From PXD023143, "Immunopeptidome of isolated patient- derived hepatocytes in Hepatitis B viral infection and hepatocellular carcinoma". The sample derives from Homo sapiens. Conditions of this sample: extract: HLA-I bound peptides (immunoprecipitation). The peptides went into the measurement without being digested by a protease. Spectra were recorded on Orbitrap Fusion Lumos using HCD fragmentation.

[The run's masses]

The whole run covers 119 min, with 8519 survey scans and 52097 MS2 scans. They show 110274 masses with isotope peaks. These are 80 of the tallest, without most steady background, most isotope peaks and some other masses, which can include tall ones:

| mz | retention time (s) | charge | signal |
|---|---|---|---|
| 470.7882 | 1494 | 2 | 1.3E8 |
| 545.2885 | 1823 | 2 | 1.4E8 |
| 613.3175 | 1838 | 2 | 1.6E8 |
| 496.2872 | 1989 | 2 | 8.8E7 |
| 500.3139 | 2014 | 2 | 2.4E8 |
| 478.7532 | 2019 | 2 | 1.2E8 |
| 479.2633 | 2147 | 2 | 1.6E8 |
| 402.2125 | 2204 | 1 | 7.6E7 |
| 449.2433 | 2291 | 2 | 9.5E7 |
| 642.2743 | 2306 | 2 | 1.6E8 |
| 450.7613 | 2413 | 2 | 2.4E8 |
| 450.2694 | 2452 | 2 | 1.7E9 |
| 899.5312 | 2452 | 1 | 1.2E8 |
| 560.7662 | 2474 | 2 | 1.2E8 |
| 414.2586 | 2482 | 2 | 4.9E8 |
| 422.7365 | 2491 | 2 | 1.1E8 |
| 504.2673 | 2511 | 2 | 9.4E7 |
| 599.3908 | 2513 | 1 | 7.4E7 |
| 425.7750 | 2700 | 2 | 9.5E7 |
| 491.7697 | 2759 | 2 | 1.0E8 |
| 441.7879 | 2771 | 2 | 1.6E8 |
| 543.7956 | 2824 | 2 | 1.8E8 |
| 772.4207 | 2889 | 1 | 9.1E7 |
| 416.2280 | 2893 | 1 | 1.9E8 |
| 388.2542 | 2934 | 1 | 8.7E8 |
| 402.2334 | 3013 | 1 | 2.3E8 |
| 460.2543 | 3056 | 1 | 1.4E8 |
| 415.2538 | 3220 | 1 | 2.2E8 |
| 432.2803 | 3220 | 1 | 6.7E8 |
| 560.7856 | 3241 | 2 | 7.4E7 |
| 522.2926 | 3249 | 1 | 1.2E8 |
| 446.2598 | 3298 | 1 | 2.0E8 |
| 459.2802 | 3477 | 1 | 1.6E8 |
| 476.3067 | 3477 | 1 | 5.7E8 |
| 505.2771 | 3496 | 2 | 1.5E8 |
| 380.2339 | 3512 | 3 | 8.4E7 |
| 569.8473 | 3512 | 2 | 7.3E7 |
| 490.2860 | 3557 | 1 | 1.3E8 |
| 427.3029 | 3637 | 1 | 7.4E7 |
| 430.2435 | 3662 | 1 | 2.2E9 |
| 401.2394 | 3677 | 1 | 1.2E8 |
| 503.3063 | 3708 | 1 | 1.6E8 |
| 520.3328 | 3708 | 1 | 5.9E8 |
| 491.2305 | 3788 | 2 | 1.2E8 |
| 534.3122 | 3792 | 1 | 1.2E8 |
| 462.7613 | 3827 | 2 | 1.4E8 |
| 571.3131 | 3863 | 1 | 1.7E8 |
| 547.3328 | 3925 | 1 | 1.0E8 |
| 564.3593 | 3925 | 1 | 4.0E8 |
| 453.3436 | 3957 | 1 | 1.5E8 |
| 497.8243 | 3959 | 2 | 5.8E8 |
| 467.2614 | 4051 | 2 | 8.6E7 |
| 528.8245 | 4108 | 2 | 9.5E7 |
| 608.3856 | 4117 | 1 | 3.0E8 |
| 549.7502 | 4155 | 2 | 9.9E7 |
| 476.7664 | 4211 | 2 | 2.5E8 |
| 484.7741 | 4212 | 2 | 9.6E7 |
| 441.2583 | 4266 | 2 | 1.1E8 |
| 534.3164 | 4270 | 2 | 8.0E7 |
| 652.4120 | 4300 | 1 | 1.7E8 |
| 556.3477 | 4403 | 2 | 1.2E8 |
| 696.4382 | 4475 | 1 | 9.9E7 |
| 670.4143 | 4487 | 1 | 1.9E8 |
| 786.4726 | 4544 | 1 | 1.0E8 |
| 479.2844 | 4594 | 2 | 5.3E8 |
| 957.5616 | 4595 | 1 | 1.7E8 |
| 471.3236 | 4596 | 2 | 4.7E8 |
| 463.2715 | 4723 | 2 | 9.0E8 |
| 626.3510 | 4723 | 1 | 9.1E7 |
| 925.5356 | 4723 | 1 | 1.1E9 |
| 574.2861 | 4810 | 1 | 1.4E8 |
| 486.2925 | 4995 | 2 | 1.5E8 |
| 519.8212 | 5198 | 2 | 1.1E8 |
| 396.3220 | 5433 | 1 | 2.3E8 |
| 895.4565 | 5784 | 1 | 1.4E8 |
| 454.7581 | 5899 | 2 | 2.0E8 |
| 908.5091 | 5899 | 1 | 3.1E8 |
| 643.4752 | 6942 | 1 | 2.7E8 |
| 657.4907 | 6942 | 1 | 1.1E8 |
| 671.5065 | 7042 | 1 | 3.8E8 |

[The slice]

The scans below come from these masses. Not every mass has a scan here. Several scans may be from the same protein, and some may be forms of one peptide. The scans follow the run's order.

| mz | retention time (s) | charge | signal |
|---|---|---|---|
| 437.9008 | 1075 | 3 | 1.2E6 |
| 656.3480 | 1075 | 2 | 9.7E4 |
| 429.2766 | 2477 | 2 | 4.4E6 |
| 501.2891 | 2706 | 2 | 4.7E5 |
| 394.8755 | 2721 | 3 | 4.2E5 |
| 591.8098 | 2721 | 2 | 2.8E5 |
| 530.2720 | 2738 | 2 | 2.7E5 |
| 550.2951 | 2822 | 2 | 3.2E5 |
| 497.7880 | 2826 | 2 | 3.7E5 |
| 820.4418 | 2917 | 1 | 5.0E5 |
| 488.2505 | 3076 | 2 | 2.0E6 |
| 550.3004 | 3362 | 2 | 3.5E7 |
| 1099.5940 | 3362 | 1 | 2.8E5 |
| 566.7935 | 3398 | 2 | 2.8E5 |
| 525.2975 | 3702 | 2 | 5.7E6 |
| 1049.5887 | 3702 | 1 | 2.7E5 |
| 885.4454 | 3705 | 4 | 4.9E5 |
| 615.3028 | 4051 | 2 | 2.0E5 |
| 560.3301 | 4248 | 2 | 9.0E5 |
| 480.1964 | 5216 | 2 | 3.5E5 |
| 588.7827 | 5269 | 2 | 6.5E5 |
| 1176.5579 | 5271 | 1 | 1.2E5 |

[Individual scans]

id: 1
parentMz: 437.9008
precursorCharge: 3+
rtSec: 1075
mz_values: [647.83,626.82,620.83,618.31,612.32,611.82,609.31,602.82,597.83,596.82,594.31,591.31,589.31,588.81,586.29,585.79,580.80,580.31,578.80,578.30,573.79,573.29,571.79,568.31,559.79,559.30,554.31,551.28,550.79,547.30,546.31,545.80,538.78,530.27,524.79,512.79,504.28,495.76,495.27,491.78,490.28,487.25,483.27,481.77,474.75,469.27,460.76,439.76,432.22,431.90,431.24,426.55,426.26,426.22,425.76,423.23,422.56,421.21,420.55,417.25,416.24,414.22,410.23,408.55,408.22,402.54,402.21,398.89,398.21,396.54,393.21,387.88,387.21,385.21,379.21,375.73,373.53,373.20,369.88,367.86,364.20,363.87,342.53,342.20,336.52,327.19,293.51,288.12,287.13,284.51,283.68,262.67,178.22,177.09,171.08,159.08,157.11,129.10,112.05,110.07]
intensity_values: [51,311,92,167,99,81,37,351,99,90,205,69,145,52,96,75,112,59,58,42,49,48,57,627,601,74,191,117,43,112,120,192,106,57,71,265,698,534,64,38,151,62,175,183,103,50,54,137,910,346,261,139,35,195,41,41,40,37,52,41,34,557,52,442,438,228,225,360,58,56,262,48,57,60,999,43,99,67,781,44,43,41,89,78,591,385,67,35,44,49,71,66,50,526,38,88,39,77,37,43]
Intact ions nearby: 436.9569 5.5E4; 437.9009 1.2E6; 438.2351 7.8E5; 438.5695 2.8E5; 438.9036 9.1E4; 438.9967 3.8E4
Sequence: RPRRPSQEQSA
Posterior probability: 99%
Other candidates: none close
From: FK506-binding protein 15 (FKBP15, Q5T1M5)
Matched peaks: 159.08 [y2-18] | 177.09 [y2] | 283.68 [b4^2+] | 287.13 [y3-18] | 288.12 [y3-17] | 375.73 [b6^2+] | 431.24 [b7-17^2+] | 431.90 [p-18^3+] | 432.22 [p-17^3+] | 439.76 [b7^2+] | 495.27 [b8-18^2+] | 495.76 [b8-17^2+] | 504.28 [b8^2+] | 559.30 [b9-18^2+] | 559.79 [b9-17^2+] | 568.31 [b9^2+] | 578.30 [y10^2+] | 578.80 [y10^2+ isotope] | 602.82 [b10-18^2+] | 611.82 [b10^2+] | 612.32 [b10^2+ isotope]

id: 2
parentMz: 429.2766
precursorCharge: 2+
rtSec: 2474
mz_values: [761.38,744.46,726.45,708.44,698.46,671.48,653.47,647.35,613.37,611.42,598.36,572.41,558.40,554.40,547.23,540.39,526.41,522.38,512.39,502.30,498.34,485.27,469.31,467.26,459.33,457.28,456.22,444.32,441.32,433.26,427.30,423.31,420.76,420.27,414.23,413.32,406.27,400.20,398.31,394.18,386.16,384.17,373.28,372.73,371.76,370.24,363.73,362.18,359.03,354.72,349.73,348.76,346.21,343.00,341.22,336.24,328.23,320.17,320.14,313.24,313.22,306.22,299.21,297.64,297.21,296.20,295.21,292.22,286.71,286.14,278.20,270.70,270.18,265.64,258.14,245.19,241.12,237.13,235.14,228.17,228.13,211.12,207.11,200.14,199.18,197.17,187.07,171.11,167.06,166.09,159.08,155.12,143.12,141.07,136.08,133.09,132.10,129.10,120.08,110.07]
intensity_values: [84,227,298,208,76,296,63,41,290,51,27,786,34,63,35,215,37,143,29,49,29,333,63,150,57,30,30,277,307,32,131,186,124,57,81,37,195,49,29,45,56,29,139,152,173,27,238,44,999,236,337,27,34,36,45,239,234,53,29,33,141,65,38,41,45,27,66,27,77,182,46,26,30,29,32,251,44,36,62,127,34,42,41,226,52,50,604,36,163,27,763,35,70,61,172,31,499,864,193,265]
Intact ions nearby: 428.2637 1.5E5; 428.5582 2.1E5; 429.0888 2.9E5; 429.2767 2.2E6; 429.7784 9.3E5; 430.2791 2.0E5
Sequence: DAVKAKLI
Posterior probability: 99%
Other candidates: none close
From: FK506-binding protein 15 (FKBP15, Q5T1M5)
Matched peaks: 132.10 [y1] | 143.12 [int AV-28] | 159.08 [a2] | 171.11 [int AV] | 187.07 [b2] | 200.14 [int KA] | 228.17 [int VK] | 245.19 [y2] | 258.14 [a3] | 278.20 [y5-17^2+] | 286.14 [b3] | 286.71 [y5^2+] | 299.21 [int AVK] | 313.22 [int AKL] | 328.23 [int KAK] | 336.24 [y6^2+] | 354.72 [b7-18^2+] | 363.73 [b7^2+] | 370.24 [int AVKA] | 371.76 [y7^2+] | 373.28 [y3] | 414.23 [b4] | 420.27 [p-18^2+] | 420.76 [p-17^2+] | 427.30 [int VKAK] | 441.32 [int KAKL] | 444.32 [y4] | 457.28 [a5] | 467.26 [b5-18] | 485.27 [b5] | 572.41 [y5] | 613.37 [b6] | 671.48 [y6] | 698.46 [a7] | 708.44 [b7-18] | 726.45 [b7]

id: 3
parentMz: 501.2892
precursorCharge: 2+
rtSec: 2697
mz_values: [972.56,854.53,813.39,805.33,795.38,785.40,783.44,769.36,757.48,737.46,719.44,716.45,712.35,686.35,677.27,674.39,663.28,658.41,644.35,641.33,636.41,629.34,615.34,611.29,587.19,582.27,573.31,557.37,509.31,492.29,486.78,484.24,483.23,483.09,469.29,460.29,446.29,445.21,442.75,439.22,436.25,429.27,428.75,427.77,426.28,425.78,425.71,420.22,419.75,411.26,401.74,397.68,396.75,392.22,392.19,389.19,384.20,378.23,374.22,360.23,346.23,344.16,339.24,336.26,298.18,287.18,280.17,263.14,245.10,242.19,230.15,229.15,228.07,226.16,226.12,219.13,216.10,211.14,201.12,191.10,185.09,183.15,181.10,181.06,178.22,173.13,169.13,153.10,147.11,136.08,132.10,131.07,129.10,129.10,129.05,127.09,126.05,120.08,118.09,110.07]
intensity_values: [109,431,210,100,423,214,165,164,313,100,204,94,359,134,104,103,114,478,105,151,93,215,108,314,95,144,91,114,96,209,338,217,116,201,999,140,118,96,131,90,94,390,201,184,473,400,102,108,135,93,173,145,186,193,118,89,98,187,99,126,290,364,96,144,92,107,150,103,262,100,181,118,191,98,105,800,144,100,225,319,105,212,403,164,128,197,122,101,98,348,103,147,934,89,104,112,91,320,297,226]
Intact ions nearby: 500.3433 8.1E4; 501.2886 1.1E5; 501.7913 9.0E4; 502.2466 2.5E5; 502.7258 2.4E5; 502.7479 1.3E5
Sequence: M[+15.9949]PVTKPITV
Posterior probability: 99%
Other candidates: none close
From: Zinc finger protein 512B (ZNF512B, Q96KM6)
Matched peaks: 118.09 [y1] | 181.10 [b2-64] | 201.12 [y2-18] | 219.13 [y2] | 245.10 [b2] | 280.17 [b3-64] | 298.18 [int PVT] | 339.24 [int KPI] | 344.16 [b3] | 392.22 [b7^2+] | 411.26 [y4-18] | 427.77 [y8^2+] | 429.27 [y4] | 442.75 [b8^2+] | 445.21 [b4] | 469.29 [p-64^2+] | 492.29 [p-18^2+] | 509.31 [b5-64] | 557.37 [y5] | 573.31 [b5] | 636.41 [int PVTKPI] | 658.41 [y6] | 719.44 [b7-64] | 757.48 [y7] | 783.44 [b7] | 854.53 [y8]

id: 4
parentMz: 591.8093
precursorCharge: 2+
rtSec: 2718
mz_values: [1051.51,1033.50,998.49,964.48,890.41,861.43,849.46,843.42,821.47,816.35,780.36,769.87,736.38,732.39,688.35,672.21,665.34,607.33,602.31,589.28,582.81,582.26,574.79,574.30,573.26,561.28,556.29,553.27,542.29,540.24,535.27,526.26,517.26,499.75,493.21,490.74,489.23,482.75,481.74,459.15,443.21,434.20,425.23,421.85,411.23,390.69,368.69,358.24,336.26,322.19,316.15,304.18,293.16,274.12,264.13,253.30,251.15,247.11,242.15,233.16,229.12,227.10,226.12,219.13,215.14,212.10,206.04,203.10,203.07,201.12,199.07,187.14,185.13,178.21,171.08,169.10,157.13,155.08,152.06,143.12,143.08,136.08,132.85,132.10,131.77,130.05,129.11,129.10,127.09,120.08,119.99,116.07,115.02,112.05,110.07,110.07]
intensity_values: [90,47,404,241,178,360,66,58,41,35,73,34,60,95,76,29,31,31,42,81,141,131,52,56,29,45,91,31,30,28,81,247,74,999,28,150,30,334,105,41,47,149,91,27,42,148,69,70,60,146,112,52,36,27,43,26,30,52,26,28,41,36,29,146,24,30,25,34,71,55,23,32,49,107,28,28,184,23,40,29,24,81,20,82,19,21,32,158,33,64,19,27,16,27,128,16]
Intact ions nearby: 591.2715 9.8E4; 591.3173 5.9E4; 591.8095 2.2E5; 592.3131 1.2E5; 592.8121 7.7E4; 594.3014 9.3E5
Sequence: ALHERELDSL
Posterior probability: 99%
Other candidates: none close
From: Ankyrin repeat domain-containing protein 12 (ANKRD12, Q6UB98)
Matched peaks: 110.07 [imm(H)] | 132.10 [y1] | 157.13 [a2] | 185.13 [b2] | 201.12 [y2-18] | 203.07 [int DS] | 219.13 [y2] | 229.12 [int LD] | 251.15 [int LH] | 304.18 [b3-18] | 316.15 [y3-18] | 322.19 [b3] | 368.69 [b6^2+] | 425.23 [b7^2+] | 482.75 [b8^2+] | 490.74 [y8-18^2+] | 499.75 [y8^2+] | 517.26 [b9-18^2+] | 526.26 [b9^2+] | 556.29 [y9^2+] | 582.81 [p-18^2+] | 607.33 [b5] | 732.39 [y6] | 736.38 [b6] | 821.47 [a7] | 843.42 [y7-18] | 849.46 [b7] | 861.43 [y7] | 964.48 [b8] | 998.49 [y8] | 1033.50 [b9-18] | 1051.51 [b9]

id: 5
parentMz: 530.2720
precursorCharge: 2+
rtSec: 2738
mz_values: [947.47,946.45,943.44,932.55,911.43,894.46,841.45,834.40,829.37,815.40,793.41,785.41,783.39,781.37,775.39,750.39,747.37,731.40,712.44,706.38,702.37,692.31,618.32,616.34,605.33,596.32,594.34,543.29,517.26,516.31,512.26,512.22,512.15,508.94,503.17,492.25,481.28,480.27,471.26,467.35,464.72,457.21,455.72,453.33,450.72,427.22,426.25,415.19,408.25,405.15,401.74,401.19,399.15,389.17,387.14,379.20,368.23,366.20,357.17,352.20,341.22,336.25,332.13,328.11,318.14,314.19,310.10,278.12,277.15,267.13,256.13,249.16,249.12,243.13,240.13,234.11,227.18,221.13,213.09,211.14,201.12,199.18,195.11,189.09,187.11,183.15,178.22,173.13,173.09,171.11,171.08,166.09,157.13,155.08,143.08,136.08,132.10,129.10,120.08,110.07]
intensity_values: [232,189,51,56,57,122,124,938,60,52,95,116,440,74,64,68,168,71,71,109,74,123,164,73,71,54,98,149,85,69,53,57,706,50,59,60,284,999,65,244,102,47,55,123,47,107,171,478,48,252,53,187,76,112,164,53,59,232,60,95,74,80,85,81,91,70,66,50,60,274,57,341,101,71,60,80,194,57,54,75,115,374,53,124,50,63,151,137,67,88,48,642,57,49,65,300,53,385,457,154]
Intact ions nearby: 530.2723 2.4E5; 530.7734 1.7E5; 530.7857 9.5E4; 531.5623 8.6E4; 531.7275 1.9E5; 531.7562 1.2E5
Sequence: LYKEATSTF
Posterior probability: 99%
Other candidates: none close
From: Integrin beta-3 (ITGB3, P05106)
Matched peaks: 120.08 [imm(F)] | 136.08 [imm(Y)] | 166.09 [y1] | 249.12 [y2-18] | 249.16 [a2] | 267.13 [y2] | 277.15 [b2] | 389.17 [int EATS] | 464.72 [y8-18^2+] | 492.25 [int YKEA] | 605.33 [b5] | 706.38 [b6] | 775.39 [b7-18] | 783.39 [y7] | 793.41 [b7] | 894.46 [b8] | 946.45 [y8]

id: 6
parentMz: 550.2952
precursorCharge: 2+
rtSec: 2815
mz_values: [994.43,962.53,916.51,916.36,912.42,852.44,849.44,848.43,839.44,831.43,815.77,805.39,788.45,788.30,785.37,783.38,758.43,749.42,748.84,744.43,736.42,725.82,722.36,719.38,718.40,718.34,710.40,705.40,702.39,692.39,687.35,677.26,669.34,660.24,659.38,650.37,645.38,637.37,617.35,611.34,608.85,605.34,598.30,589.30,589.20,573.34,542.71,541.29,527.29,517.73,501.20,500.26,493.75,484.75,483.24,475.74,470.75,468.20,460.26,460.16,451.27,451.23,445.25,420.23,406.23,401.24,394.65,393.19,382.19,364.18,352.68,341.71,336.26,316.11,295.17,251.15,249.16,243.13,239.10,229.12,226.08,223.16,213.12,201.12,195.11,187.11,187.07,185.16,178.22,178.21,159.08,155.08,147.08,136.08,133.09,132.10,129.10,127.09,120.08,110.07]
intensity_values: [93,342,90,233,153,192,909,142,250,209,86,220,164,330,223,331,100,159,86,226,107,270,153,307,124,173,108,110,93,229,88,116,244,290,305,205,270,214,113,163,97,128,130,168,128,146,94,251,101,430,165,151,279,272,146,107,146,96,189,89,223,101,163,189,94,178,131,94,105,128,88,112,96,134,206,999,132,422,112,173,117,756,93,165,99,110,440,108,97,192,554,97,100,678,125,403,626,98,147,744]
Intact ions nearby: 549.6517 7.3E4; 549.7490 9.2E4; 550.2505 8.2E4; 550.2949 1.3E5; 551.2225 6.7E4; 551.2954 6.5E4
Sequence: HLMTKVEEL
Posterior probability: 99%
Other candidates: none close
From: FK506-binding protein 15 (FKBP15, Q5T1M5)
Matched peaks: 110.07 [imm(H)] | 132.10 [y1] | 223.16 [a2] | 243.13 [y2-18] | 251.15 [b2] | 364.18 [b3-18] | 382.19 [b3] | 420.23 [b7^2+] | 460.26 [int MTKV] | 475.74 [b8-18^2+] | 483.24 [b4] | 484.75 [b8^2+] | 541.29 [p-18^2+] | 611.34 [b5] | 617.35 [y5] | 692.39 [b6-18] | 710.40 [b6] | 718.40 [y6] | 831.43 [y7-18] | 839.44 [b7] | 849.44 [y7] | 962.53 [y8]

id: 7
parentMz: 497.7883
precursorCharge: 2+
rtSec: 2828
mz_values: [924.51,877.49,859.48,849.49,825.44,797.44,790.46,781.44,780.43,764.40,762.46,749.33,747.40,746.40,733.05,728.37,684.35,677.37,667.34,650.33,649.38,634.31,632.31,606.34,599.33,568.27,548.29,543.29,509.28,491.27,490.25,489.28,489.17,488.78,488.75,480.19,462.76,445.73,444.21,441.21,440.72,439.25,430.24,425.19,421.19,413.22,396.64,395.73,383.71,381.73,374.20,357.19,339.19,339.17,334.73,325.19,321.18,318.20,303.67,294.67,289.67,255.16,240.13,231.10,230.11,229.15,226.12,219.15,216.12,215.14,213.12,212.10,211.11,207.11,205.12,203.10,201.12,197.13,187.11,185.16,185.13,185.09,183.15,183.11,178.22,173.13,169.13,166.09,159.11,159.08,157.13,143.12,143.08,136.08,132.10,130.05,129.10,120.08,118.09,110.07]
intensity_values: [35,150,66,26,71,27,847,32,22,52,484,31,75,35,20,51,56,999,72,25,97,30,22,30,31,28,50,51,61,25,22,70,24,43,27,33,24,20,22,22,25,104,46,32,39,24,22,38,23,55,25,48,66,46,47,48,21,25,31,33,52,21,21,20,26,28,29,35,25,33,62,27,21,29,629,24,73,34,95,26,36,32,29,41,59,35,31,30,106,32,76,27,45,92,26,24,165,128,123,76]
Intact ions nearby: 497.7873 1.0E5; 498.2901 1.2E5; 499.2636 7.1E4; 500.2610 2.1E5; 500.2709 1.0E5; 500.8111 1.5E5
Sequence: APRPSPAISV
Posterior probability: 99%
Other candidates: none close
From: Zyxin (ZYX, Q15942)
Matched peaks: 118.09 [y1] | 157.13 [int AI-28] | 173.13 [int IS-28] | 183.11 [int IS-18] | 185.09 [int PS] | 185.13 [int AI] | 187.11 [y2-18] | 201.12 [int IS] | 205.12 [y2] | 294.67 [b6-18^2+] | 303.67 [b6^2+] | 318.20 [y3] | 325.19 [b3] | 339.19 [b7^2+] | 395.73 [b8^2+] | 430.24 [b9-18^2+] | 439.25 [b9^2+] | 488.78 [p-18^2+] | 491.27 [b5-18] | 509.28 [b5] | 606.34 [b6] | 649.38 [a7] | 677.37 [b7] | 762.46 [a8] | 790.46 [b8] | 849.49 [a9] | 859.48 [b9-18] | 877.49 [b9]

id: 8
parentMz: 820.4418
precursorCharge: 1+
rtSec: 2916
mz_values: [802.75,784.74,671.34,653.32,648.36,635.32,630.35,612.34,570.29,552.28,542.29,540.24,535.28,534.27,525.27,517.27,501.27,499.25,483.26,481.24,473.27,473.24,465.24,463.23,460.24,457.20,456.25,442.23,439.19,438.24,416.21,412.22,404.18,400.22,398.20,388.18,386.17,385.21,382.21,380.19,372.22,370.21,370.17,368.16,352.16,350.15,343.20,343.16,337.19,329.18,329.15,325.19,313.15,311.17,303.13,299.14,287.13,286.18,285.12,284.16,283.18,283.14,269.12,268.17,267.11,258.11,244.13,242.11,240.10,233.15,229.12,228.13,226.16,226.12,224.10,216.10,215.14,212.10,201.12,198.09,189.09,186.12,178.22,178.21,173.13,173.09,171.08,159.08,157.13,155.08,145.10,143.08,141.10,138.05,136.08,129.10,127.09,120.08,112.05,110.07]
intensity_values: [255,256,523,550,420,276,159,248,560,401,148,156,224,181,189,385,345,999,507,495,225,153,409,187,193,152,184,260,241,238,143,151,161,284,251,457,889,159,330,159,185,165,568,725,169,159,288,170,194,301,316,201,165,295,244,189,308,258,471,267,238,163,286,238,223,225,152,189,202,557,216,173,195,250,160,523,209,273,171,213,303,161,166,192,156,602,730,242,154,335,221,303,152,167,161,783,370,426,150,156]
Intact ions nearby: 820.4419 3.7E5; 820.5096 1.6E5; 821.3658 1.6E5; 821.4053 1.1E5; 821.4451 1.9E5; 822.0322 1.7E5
Sequence: TAIGGTSTI
Posterior probability: 99%
Other candidates: none close
From: Plastin-1 (PLS1, Q14651)
Matched peaks: 145.10 [a2] | 173.09 [b2] | 198.09 [int GGT-18] | 215.14 [y2-18] | 216.10 [int GGT] | 228.13 [int IGG] | 233.15 [y2] | 286.18 [b3] | 303.13 [int GGTS] | 325.19 [b4-18] | 329.18 [int IGGT] | 343.20 [b4] | 372.22 [a5] | 382.21 [b5-18] | 400.22 [b5] | 460.24 [y5-18] | 473.27 [a6] | 483.26 [b6-18] | 501.27 [b6] | 517.27 [y6-18] | 535.28 [y6] | 570.29 [b7-18] | 630.35 [y7-18] | 648.36 [y7] | 671.34 [b8-18]

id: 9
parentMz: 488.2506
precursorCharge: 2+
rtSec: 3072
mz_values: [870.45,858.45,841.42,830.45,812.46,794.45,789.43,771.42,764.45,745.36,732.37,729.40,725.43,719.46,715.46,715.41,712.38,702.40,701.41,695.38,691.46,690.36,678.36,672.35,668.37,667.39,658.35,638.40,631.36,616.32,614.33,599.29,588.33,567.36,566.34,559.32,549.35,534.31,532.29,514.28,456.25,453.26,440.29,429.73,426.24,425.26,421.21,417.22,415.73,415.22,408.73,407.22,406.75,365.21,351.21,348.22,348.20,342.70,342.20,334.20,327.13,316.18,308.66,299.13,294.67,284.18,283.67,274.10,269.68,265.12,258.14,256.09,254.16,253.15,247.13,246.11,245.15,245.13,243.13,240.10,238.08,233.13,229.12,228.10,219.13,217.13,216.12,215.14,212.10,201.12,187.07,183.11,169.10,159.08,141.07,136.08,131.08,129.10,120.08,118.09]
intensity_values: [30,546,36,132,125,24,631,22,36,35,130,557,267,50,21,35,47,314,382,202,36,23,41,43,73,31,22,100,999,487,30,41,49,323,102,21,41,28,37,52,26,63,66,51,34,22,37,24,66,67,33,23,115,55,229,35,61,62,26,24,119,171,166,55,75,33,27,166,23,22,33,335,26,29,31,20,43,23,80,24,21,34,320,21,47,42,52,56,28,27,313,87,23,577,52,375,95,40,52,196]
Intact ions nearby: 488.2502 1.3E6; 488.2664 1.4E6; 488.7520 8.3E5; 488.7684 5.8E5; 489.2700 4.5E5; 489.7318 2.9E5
Sequence: DASAPRLM[+15.9949]V
Posterior probability: 99%
Other candidates: none close
From: Cold shock domain-containing protein E1 (CSDE1, O75534)
Matched peaks: 118.09 [y1] | 159.08 [a2] | 187.07 [b2] | 201.12 [y2-64] | 246.11 [a3] | 256.09 [b3-18] | 265.12 [y2] | 274.10 [b3] | 284.18 [y5-64^2+] | 316.18 [y5^2+] | 327.13 [b4-18] | 456.25 [p-64^2+] | 514.28 [int PRLM[+15.9949]] | 534.31 [y4] | 567.36 [y5-64] | 614.33 [y5-17] | 631.36 [y5] | 638.40 [y6-64] | 702.40 [y6] | 725.43 [y7-64] | 771.42 [y7-18] | 789.43 [y7]

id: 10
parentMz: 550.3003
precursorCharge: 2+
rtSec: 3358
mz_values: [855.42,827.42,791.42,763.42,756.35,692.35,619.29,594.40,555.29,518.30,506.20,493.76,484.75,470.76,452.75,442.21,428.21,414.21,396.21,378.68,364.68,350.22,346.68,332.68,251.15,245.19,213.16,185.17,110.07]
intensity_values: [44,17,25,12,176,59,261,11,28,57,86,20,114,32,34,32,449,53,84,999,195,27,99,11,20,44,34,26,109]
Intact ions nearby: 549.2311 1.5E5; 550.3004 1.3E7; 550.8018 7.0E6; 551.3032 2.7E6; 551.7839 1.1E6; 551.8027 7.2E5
Sequence: RM[+15.9949]SDLHVLL
Posterior probability: 99%
Other candidates: none close
From: Factor VII-activating protease (HABP2, Q14520)
Matched peaks: 110.07 [imm(H)] | 185.17 [int VL-28] | 213.16 [int VL] | 245.19 [y2] | 251.15 [int LH] | 350.22 [int LHV] | 378.68 [b6^2+] | 428.21 [b7^2+] | 442.21 [b4-64] | 484.75 [b8^2+] | 506.20 [b4] | 518.30 [p-64^2+] | 555.29 [b5-64] | 594.40 [y5] | 619.29 [b5] | 692.35 [b6-64] | 756.35 [b6] | 791.42 [b7-64] | 827.42 [a7] | 855.42 [b7]

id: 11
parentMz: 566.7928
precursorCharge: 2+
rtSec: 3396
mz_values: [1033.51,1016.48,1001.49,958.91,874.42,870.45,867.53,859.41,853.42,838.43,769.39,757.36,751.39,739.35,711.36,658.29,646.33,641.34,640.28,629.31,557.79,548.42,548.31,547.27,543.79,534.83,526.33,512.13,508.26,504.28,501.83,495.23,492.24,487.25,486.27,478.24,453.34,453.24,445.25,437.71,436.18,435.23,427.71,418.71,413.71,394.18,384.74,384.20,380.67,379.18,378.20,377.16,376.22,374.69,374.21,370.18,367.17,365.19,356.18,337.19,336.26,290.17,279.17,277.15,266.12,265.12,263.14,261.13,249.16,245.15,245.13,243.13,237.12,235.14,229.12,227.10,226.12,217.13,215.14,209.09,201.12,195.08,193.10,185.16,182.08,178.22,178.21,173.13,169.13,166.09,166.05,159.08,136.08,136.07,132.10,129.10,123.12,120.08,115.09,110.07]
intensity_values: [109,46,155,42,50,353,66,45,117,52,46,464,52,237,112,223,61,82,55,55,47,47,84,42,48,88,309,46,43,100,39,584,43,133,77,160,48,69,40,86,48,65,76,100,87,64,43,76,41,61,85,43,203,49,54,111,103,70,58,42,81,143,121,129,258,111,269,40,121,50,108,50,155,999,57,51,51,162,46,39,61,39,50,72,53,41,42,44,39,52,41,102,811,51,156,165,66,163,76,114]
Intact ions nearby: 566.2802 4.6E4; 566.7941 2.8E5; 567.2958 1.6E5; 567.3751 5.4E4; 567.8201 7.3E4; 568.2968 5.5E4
Sequence: VYTQHQPFL
Posterior probability: 99%
Other candidates: none close
From: Vacuolar protein sorting-associated protein 45 (VPS45, Q9NRW7)
Matched peaks: 110.07 [imm(H)] | 120.08 [imm(F)] | 132.10 [y1] | 136.08 [imm(Y)] | 226.12 [int QP] | 235.14 [a2] | 237.12 [int YT-28] | 245.13 [b2-18] | 263.14 [b2] | 265.12 [int YT] | 266.12 [int QH] | 279.17 [y2] | 367.17 [int TQH] | 370.18 [b6-18^2+] | 376.22 [y3] | 379.18 [b6^2+] | 394.18 [int QHQ] | 418.71 [b7-18^2+] | 427.71 [b7^2+] | 486.27 [y4-18] | 487.25 [y4-17] | 492.24 [b4] | 495.23 [int TQHQ] | 504.28 [y4] | 508.26 [y8-18^2+] | 557.79 [p-18^2+] | 629.31 [b5] | 641.34 [y5] | 739.35 [b6-18] | 757.36 [b6] | 769.39 [y6] | 853.42 [y7-17] | 870.45 [y7] | 1001.49 [b8] | 1016.48 [y8-17] | 1033.51 [y8]

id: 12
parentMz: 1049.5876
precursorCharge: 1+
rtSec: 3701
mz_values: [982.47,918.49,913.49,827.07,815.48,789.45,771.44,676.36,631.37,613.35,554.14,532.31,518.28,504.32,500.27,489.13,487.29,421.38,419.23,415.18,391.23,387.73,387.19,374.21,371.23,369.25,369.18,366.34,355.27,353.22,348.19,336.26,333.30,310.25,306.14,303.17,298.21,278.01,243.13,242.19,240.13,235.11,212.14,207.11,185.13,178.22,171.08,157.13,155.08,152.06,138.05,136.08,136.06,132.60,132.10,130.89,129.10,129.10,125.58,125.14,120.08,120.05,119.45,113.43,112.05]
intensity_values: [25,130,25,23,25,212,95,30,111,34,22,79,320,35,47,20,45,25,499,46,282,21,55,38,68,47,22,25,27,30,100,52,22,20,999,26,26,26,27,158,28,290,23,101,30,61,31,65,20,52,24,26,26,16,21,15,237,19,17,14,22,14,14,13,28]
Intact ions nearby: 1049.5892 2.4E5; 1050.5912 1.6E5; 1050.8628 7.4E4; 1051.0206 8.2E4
Sequence: AYAIIKEEL
Posterior probability: 99%
Other candidates: none close
From: ATPase family AAA domain-containing protein 2 (ATAD2, Q6PL18)
Matched peaks: 132.10 [y1] | 136.08 [imm(Y)] | 157.13 [int AI-28] | 185.13 [int AI] | 207.11 [a2] | 235.11 [b2] | 242.19 [int IK] | 243.13 [y2-18] | 298.21 [int AII] | 306.14 [b3] | 348.19 [int YAI] | 353.22 [int IKE-18] | 355.27 [int IIK] | 369.18 [int KEE-18] | 371.23 [int IKE] | 387.19 [int KEE] | 391.23 [a4] | 419.23 [b4] | 500.27 [y4-18] | 504.32 [a5] | 518.28 [y4] | 532.31 [b5] | 613.35 [y5-18] | 631.37 [y5] | 771.44 [b7-18] | 789.45 [b7] | 815.48 [y7] | 918.49 [b8]

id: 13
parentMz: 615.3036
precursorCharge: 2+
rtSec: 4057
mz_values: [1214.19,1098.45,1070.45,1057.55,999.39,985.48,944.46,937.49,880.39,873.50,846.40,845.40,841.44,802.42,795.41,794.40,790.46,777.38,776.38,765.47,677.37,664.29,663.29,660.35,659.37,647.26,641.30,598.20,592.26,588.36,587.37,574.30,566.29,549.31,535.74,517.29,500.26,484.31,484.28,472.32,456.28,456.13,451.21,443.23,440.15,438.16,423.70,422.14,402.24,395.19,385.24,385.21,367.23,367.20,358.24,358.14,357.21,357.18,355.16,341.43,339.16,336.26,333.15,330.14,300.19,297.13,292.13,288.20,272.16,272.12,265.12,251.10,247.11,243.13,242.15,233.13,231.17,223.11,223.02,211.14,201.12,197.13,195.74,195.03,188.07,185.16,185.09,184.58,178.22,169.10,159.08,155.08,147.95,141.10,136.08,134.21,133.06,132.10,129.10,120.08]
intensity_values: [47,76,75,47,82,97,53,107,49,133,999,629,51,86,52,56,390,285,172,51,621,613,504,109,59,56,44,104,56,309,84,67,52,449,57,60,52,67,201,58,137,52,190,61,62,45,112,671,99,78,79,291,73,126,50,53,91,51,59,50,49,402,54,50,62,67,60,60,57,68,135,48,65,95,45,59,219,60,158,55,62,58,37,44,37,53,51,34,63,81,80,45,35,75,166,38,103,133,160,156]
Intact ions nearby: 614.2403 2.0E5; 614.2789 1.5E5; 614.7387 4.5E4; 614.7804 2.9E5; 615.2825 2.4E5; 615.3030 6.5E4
Sequence: EYM[+15.9949]IQFNRL
Posterior probability: 99%
Other candidates: none close
From: 3'-5' exoribonuclease HELZ2 (HELZ2, Q9BYK8)
Matched peaks: 120.08 [imm(F)] | 132.10 [y1] | 136.08 [imm(Y)] | 265.12 [a2] | 288.20 [y2] | 402.24 [y3] | 422.14 [b3-18] | 440.15 [b3] | 549.31 [y4] | 660.35 [y5-17] | 677.37 [y5] | 790.46 [y6] | 873.50 [y7-64] | 937.49 [y7]

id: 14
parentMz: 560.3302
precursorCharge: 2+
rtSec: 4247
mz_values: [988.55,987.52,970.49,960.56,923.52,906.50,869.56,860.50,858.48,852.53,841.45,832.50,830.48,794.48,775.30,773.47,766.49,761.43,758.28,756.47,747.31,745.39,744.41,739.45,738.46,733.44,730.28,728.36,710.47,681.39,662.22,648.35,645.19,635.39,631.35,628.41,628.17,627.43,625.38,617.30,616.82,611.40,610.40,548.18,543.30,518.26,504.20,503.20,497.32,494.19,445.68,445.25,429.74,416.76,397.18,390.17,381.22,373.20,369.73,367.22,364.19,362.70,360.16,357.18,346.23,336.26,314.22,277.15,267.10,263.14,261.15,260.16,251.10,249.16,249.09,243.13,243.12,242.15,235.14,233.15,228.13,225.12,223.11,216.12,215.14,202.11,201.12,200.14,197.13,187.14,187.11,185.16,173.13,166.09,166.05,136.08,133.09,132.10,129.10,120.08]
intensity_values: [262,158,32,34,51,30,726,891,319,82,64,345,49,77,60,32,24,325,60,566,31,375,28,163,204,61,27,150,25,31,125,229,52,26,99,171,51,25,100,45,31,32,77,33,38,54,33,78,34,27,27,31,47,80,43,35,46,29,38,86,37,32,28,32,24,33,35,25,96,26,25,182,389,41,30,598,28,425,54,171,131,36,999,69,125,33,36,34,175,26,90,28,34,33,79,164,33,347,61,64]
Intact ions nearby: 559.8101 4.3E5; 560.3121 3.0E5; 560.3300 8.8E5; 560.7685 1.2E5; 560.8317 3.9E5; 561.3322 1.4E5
Sequence: SYIQRLVQI
Posterior probability: 99%
Other candidates: none close
From: Deoxynucleoside triphosphate triphosphohydrolase SAMHD1 (SAMHD1, Q9Y3Z3)
Matched peaks: 132.10 [y1] | 136.08 [imm(Y)] | 200.14 [int VQ-28] | 223.11 [a2] | 228.13 [int VQ] | 242.15 [y2-18] | 243.13 [y2-17] | 249.16 [int YI-28] | 251.10 [b2] | 260.16 [y2] | 277.15 [int YI] | 364.19 [b3] | 381.22 [b6^2+] | 497.32 [int QRLV] | 628.41 [y5] | 648.35 [b5] | 733.44 [a6] | 739.45 [y6-17] | 744.41 [b6-17] | 756.47 [y6] | 761.43 [b6] | 832.50 [a7] | 852.53 [y7-17] | 860.50 [b7] | 869.56 [y7] | 960.56 [a8] | 988.55 [b8]

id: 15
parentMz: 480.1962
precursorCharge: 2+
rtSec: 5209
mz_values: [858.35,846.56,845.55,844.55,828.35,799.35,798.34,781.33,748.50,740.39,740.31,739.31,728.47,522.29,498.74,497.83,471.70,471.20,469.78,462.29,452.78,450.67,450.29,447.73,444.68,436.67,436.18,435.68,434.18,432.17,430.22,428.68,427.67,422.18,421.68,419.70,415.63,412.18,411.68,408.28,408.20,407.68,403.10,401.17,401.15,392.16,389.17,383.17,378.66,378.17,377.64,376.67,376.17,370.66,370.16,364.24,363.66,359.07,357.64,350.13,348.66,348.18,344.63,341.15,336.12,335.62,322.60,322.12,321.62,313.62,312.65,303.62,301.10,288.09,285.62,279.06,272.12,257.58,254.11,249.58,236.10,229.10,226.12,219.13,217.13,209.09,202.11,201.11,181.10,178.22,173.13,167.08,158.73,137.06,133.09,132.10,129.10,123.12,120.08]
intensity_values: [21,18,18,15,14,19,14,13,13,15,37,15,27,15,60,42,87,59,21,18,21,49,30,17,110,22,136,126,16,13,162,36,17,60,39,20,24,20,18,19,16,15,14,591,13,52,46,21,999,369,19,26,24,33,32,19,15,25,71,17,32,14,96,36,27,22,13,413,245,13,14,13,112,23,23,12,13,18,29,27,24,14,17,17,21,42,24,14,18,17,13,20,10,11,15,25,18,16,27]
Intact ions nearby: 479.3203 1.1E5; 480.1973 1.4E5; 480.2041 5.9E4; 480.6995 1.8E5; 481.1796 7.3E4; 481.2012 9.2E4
Sequence: no peptide assigned

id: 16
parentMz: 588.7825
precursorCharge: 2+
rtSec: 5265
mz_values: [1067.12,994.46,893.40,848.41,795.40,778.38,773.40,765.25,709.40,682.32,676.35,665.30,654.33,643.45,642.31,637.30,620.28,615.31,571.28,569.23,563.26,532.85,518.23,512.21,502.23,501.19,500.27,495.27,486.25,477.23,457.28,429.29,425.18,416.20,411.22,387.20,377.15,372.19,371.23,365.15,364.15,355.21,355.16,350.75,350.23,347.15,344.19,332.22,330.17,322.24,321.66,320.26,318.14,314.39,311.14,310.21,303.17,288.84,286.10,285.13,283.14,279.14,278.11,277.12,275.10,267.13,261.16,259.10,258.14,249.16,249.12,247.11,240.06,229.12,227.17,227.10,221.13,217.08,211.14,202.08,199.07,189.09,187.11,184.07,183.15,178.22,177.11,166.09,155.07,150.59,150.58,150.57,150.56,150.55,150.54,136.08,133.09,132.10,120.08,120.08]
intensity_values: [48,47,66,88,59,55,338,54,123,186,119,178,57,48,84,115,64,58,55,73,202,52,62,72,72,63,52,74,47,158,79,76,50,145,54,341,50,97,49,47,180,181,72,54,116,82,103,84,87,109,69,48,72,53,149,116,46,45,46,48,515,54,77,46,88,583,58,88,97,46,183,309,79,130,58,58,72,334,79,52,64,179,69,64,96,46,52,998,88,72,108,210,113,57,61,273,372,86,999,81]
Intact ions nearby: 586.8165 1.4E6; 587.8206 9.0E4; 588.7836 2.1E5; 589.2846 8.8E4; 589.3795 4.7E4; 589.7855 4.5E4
Sequence: FYNSGLLDTF
Posterior probability: 99%
Other candidates: none close
From: UTP--glucose-1-phosphate uridylyltransferase (UGP2, Q16851)
Matched peaks: 120.08 [imm(F)] | 136.08 [imm(Y)] | 166.09 [y1] | 249.12 [y2-18] | 258.14 [int SGL] | 259.10 [int NSG] | 267.13 [y2] | 283.14 [a2] | 311.14 [b2] | 330.17 [int LDT] | 364.15 [y3-18] | 365.15 [int YNS] | 371.23 [int SGLL] | 372.19 [int NSGL] | 425.18 [b3] | 477.23 [y4-18] | 512.21 [b4] | 569.23 [b5] | 654.33 [a6] | 665.30 [b6-17] | 682.32 [b6] | 778.38 [b7-17] | 795.40 [b7] | 848.41 [y8-18] | 893.40 [b8-17] | 994.46 [b9-17]

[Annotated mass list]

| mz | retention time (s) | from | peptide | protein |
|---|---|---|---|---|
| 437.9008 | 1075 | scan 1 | RPRRPSQEQSA | FKBP15 |
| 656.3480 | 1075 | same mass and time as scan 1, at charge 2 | RPRRPSQEQSA | FKBP15 |
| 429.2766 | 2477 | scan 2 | DAVKAKLI | FKBP15 |
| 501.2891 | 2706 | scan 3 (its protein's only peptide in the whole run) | M[+15.9949]PVTKPITV | ZNF512B (rests on one peptide) |
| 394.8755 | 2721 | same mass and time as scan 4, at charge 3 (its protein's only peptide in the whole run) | ALHERELDSL | ANKRD12 (rests on one peptide) |
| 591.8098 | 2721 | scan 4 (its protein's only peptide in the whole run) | ALHERELDSL | ANKRD12 (rests on one peptide) |
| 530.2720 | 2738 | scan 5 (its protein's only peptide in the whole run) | LYKEATSTF | ITGB3 (rests on one peptide) |
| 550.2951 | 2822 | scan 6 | HLMTKVEEL | FKBP15 |
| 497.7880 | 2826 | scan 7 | APRPSPAISV | ZYX |
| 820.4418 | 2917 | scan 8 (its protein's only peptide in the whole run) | TAIGGTSTI | PLS1 (rests on one peptide) |
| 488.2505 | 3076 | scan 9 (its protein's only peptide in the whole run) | DASAPRLM[+15.9949]V | CSDE1 (rests on one peptide) |
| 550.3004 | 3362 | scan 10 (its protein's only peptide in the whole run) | RM[+15.9949]SDLHVLL | HABP2 (rests on one peptide) |
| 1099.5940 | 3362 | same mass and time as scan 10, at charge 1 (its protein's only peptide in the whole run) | RM[+15.9949]SDLHVLL | HABP2 (rests on one peptide) |
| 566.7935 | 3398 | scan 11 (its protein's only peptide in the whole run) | VYTQHQPFL | VPS45 (rests on one peptide) |
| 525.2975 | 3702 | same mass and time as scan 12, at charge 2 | AYAIIKEEL | ATAD2 |
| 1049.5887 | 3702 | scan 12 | AYAIIKEEL | ATAD2 |
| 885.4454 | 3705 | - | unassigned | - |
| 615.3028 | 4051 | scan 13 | EYM[+15.9949]IQFNRL | HELZ2 |
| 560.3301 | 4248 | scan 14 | SYIQRLVQI | SAMHD1 |
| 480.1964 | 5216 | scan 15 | unassigned | - |
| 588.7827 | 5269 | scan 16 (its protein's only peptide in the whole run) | FYNSGLLDTF | UGP2 (rests on one peptide) |
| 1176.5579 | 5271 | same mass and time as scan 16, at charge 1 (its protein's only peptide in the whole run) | FYNSGLLDTF | UGP2 (rests on one peptide) |

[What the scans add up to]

- Scans 1, 2 and 6: 3 peptides of FK506-binding protein 15 (FKBP15, Q5T1M5). These scans cover residues 358-365, 532-540 and 951-961 of its 1219 residues.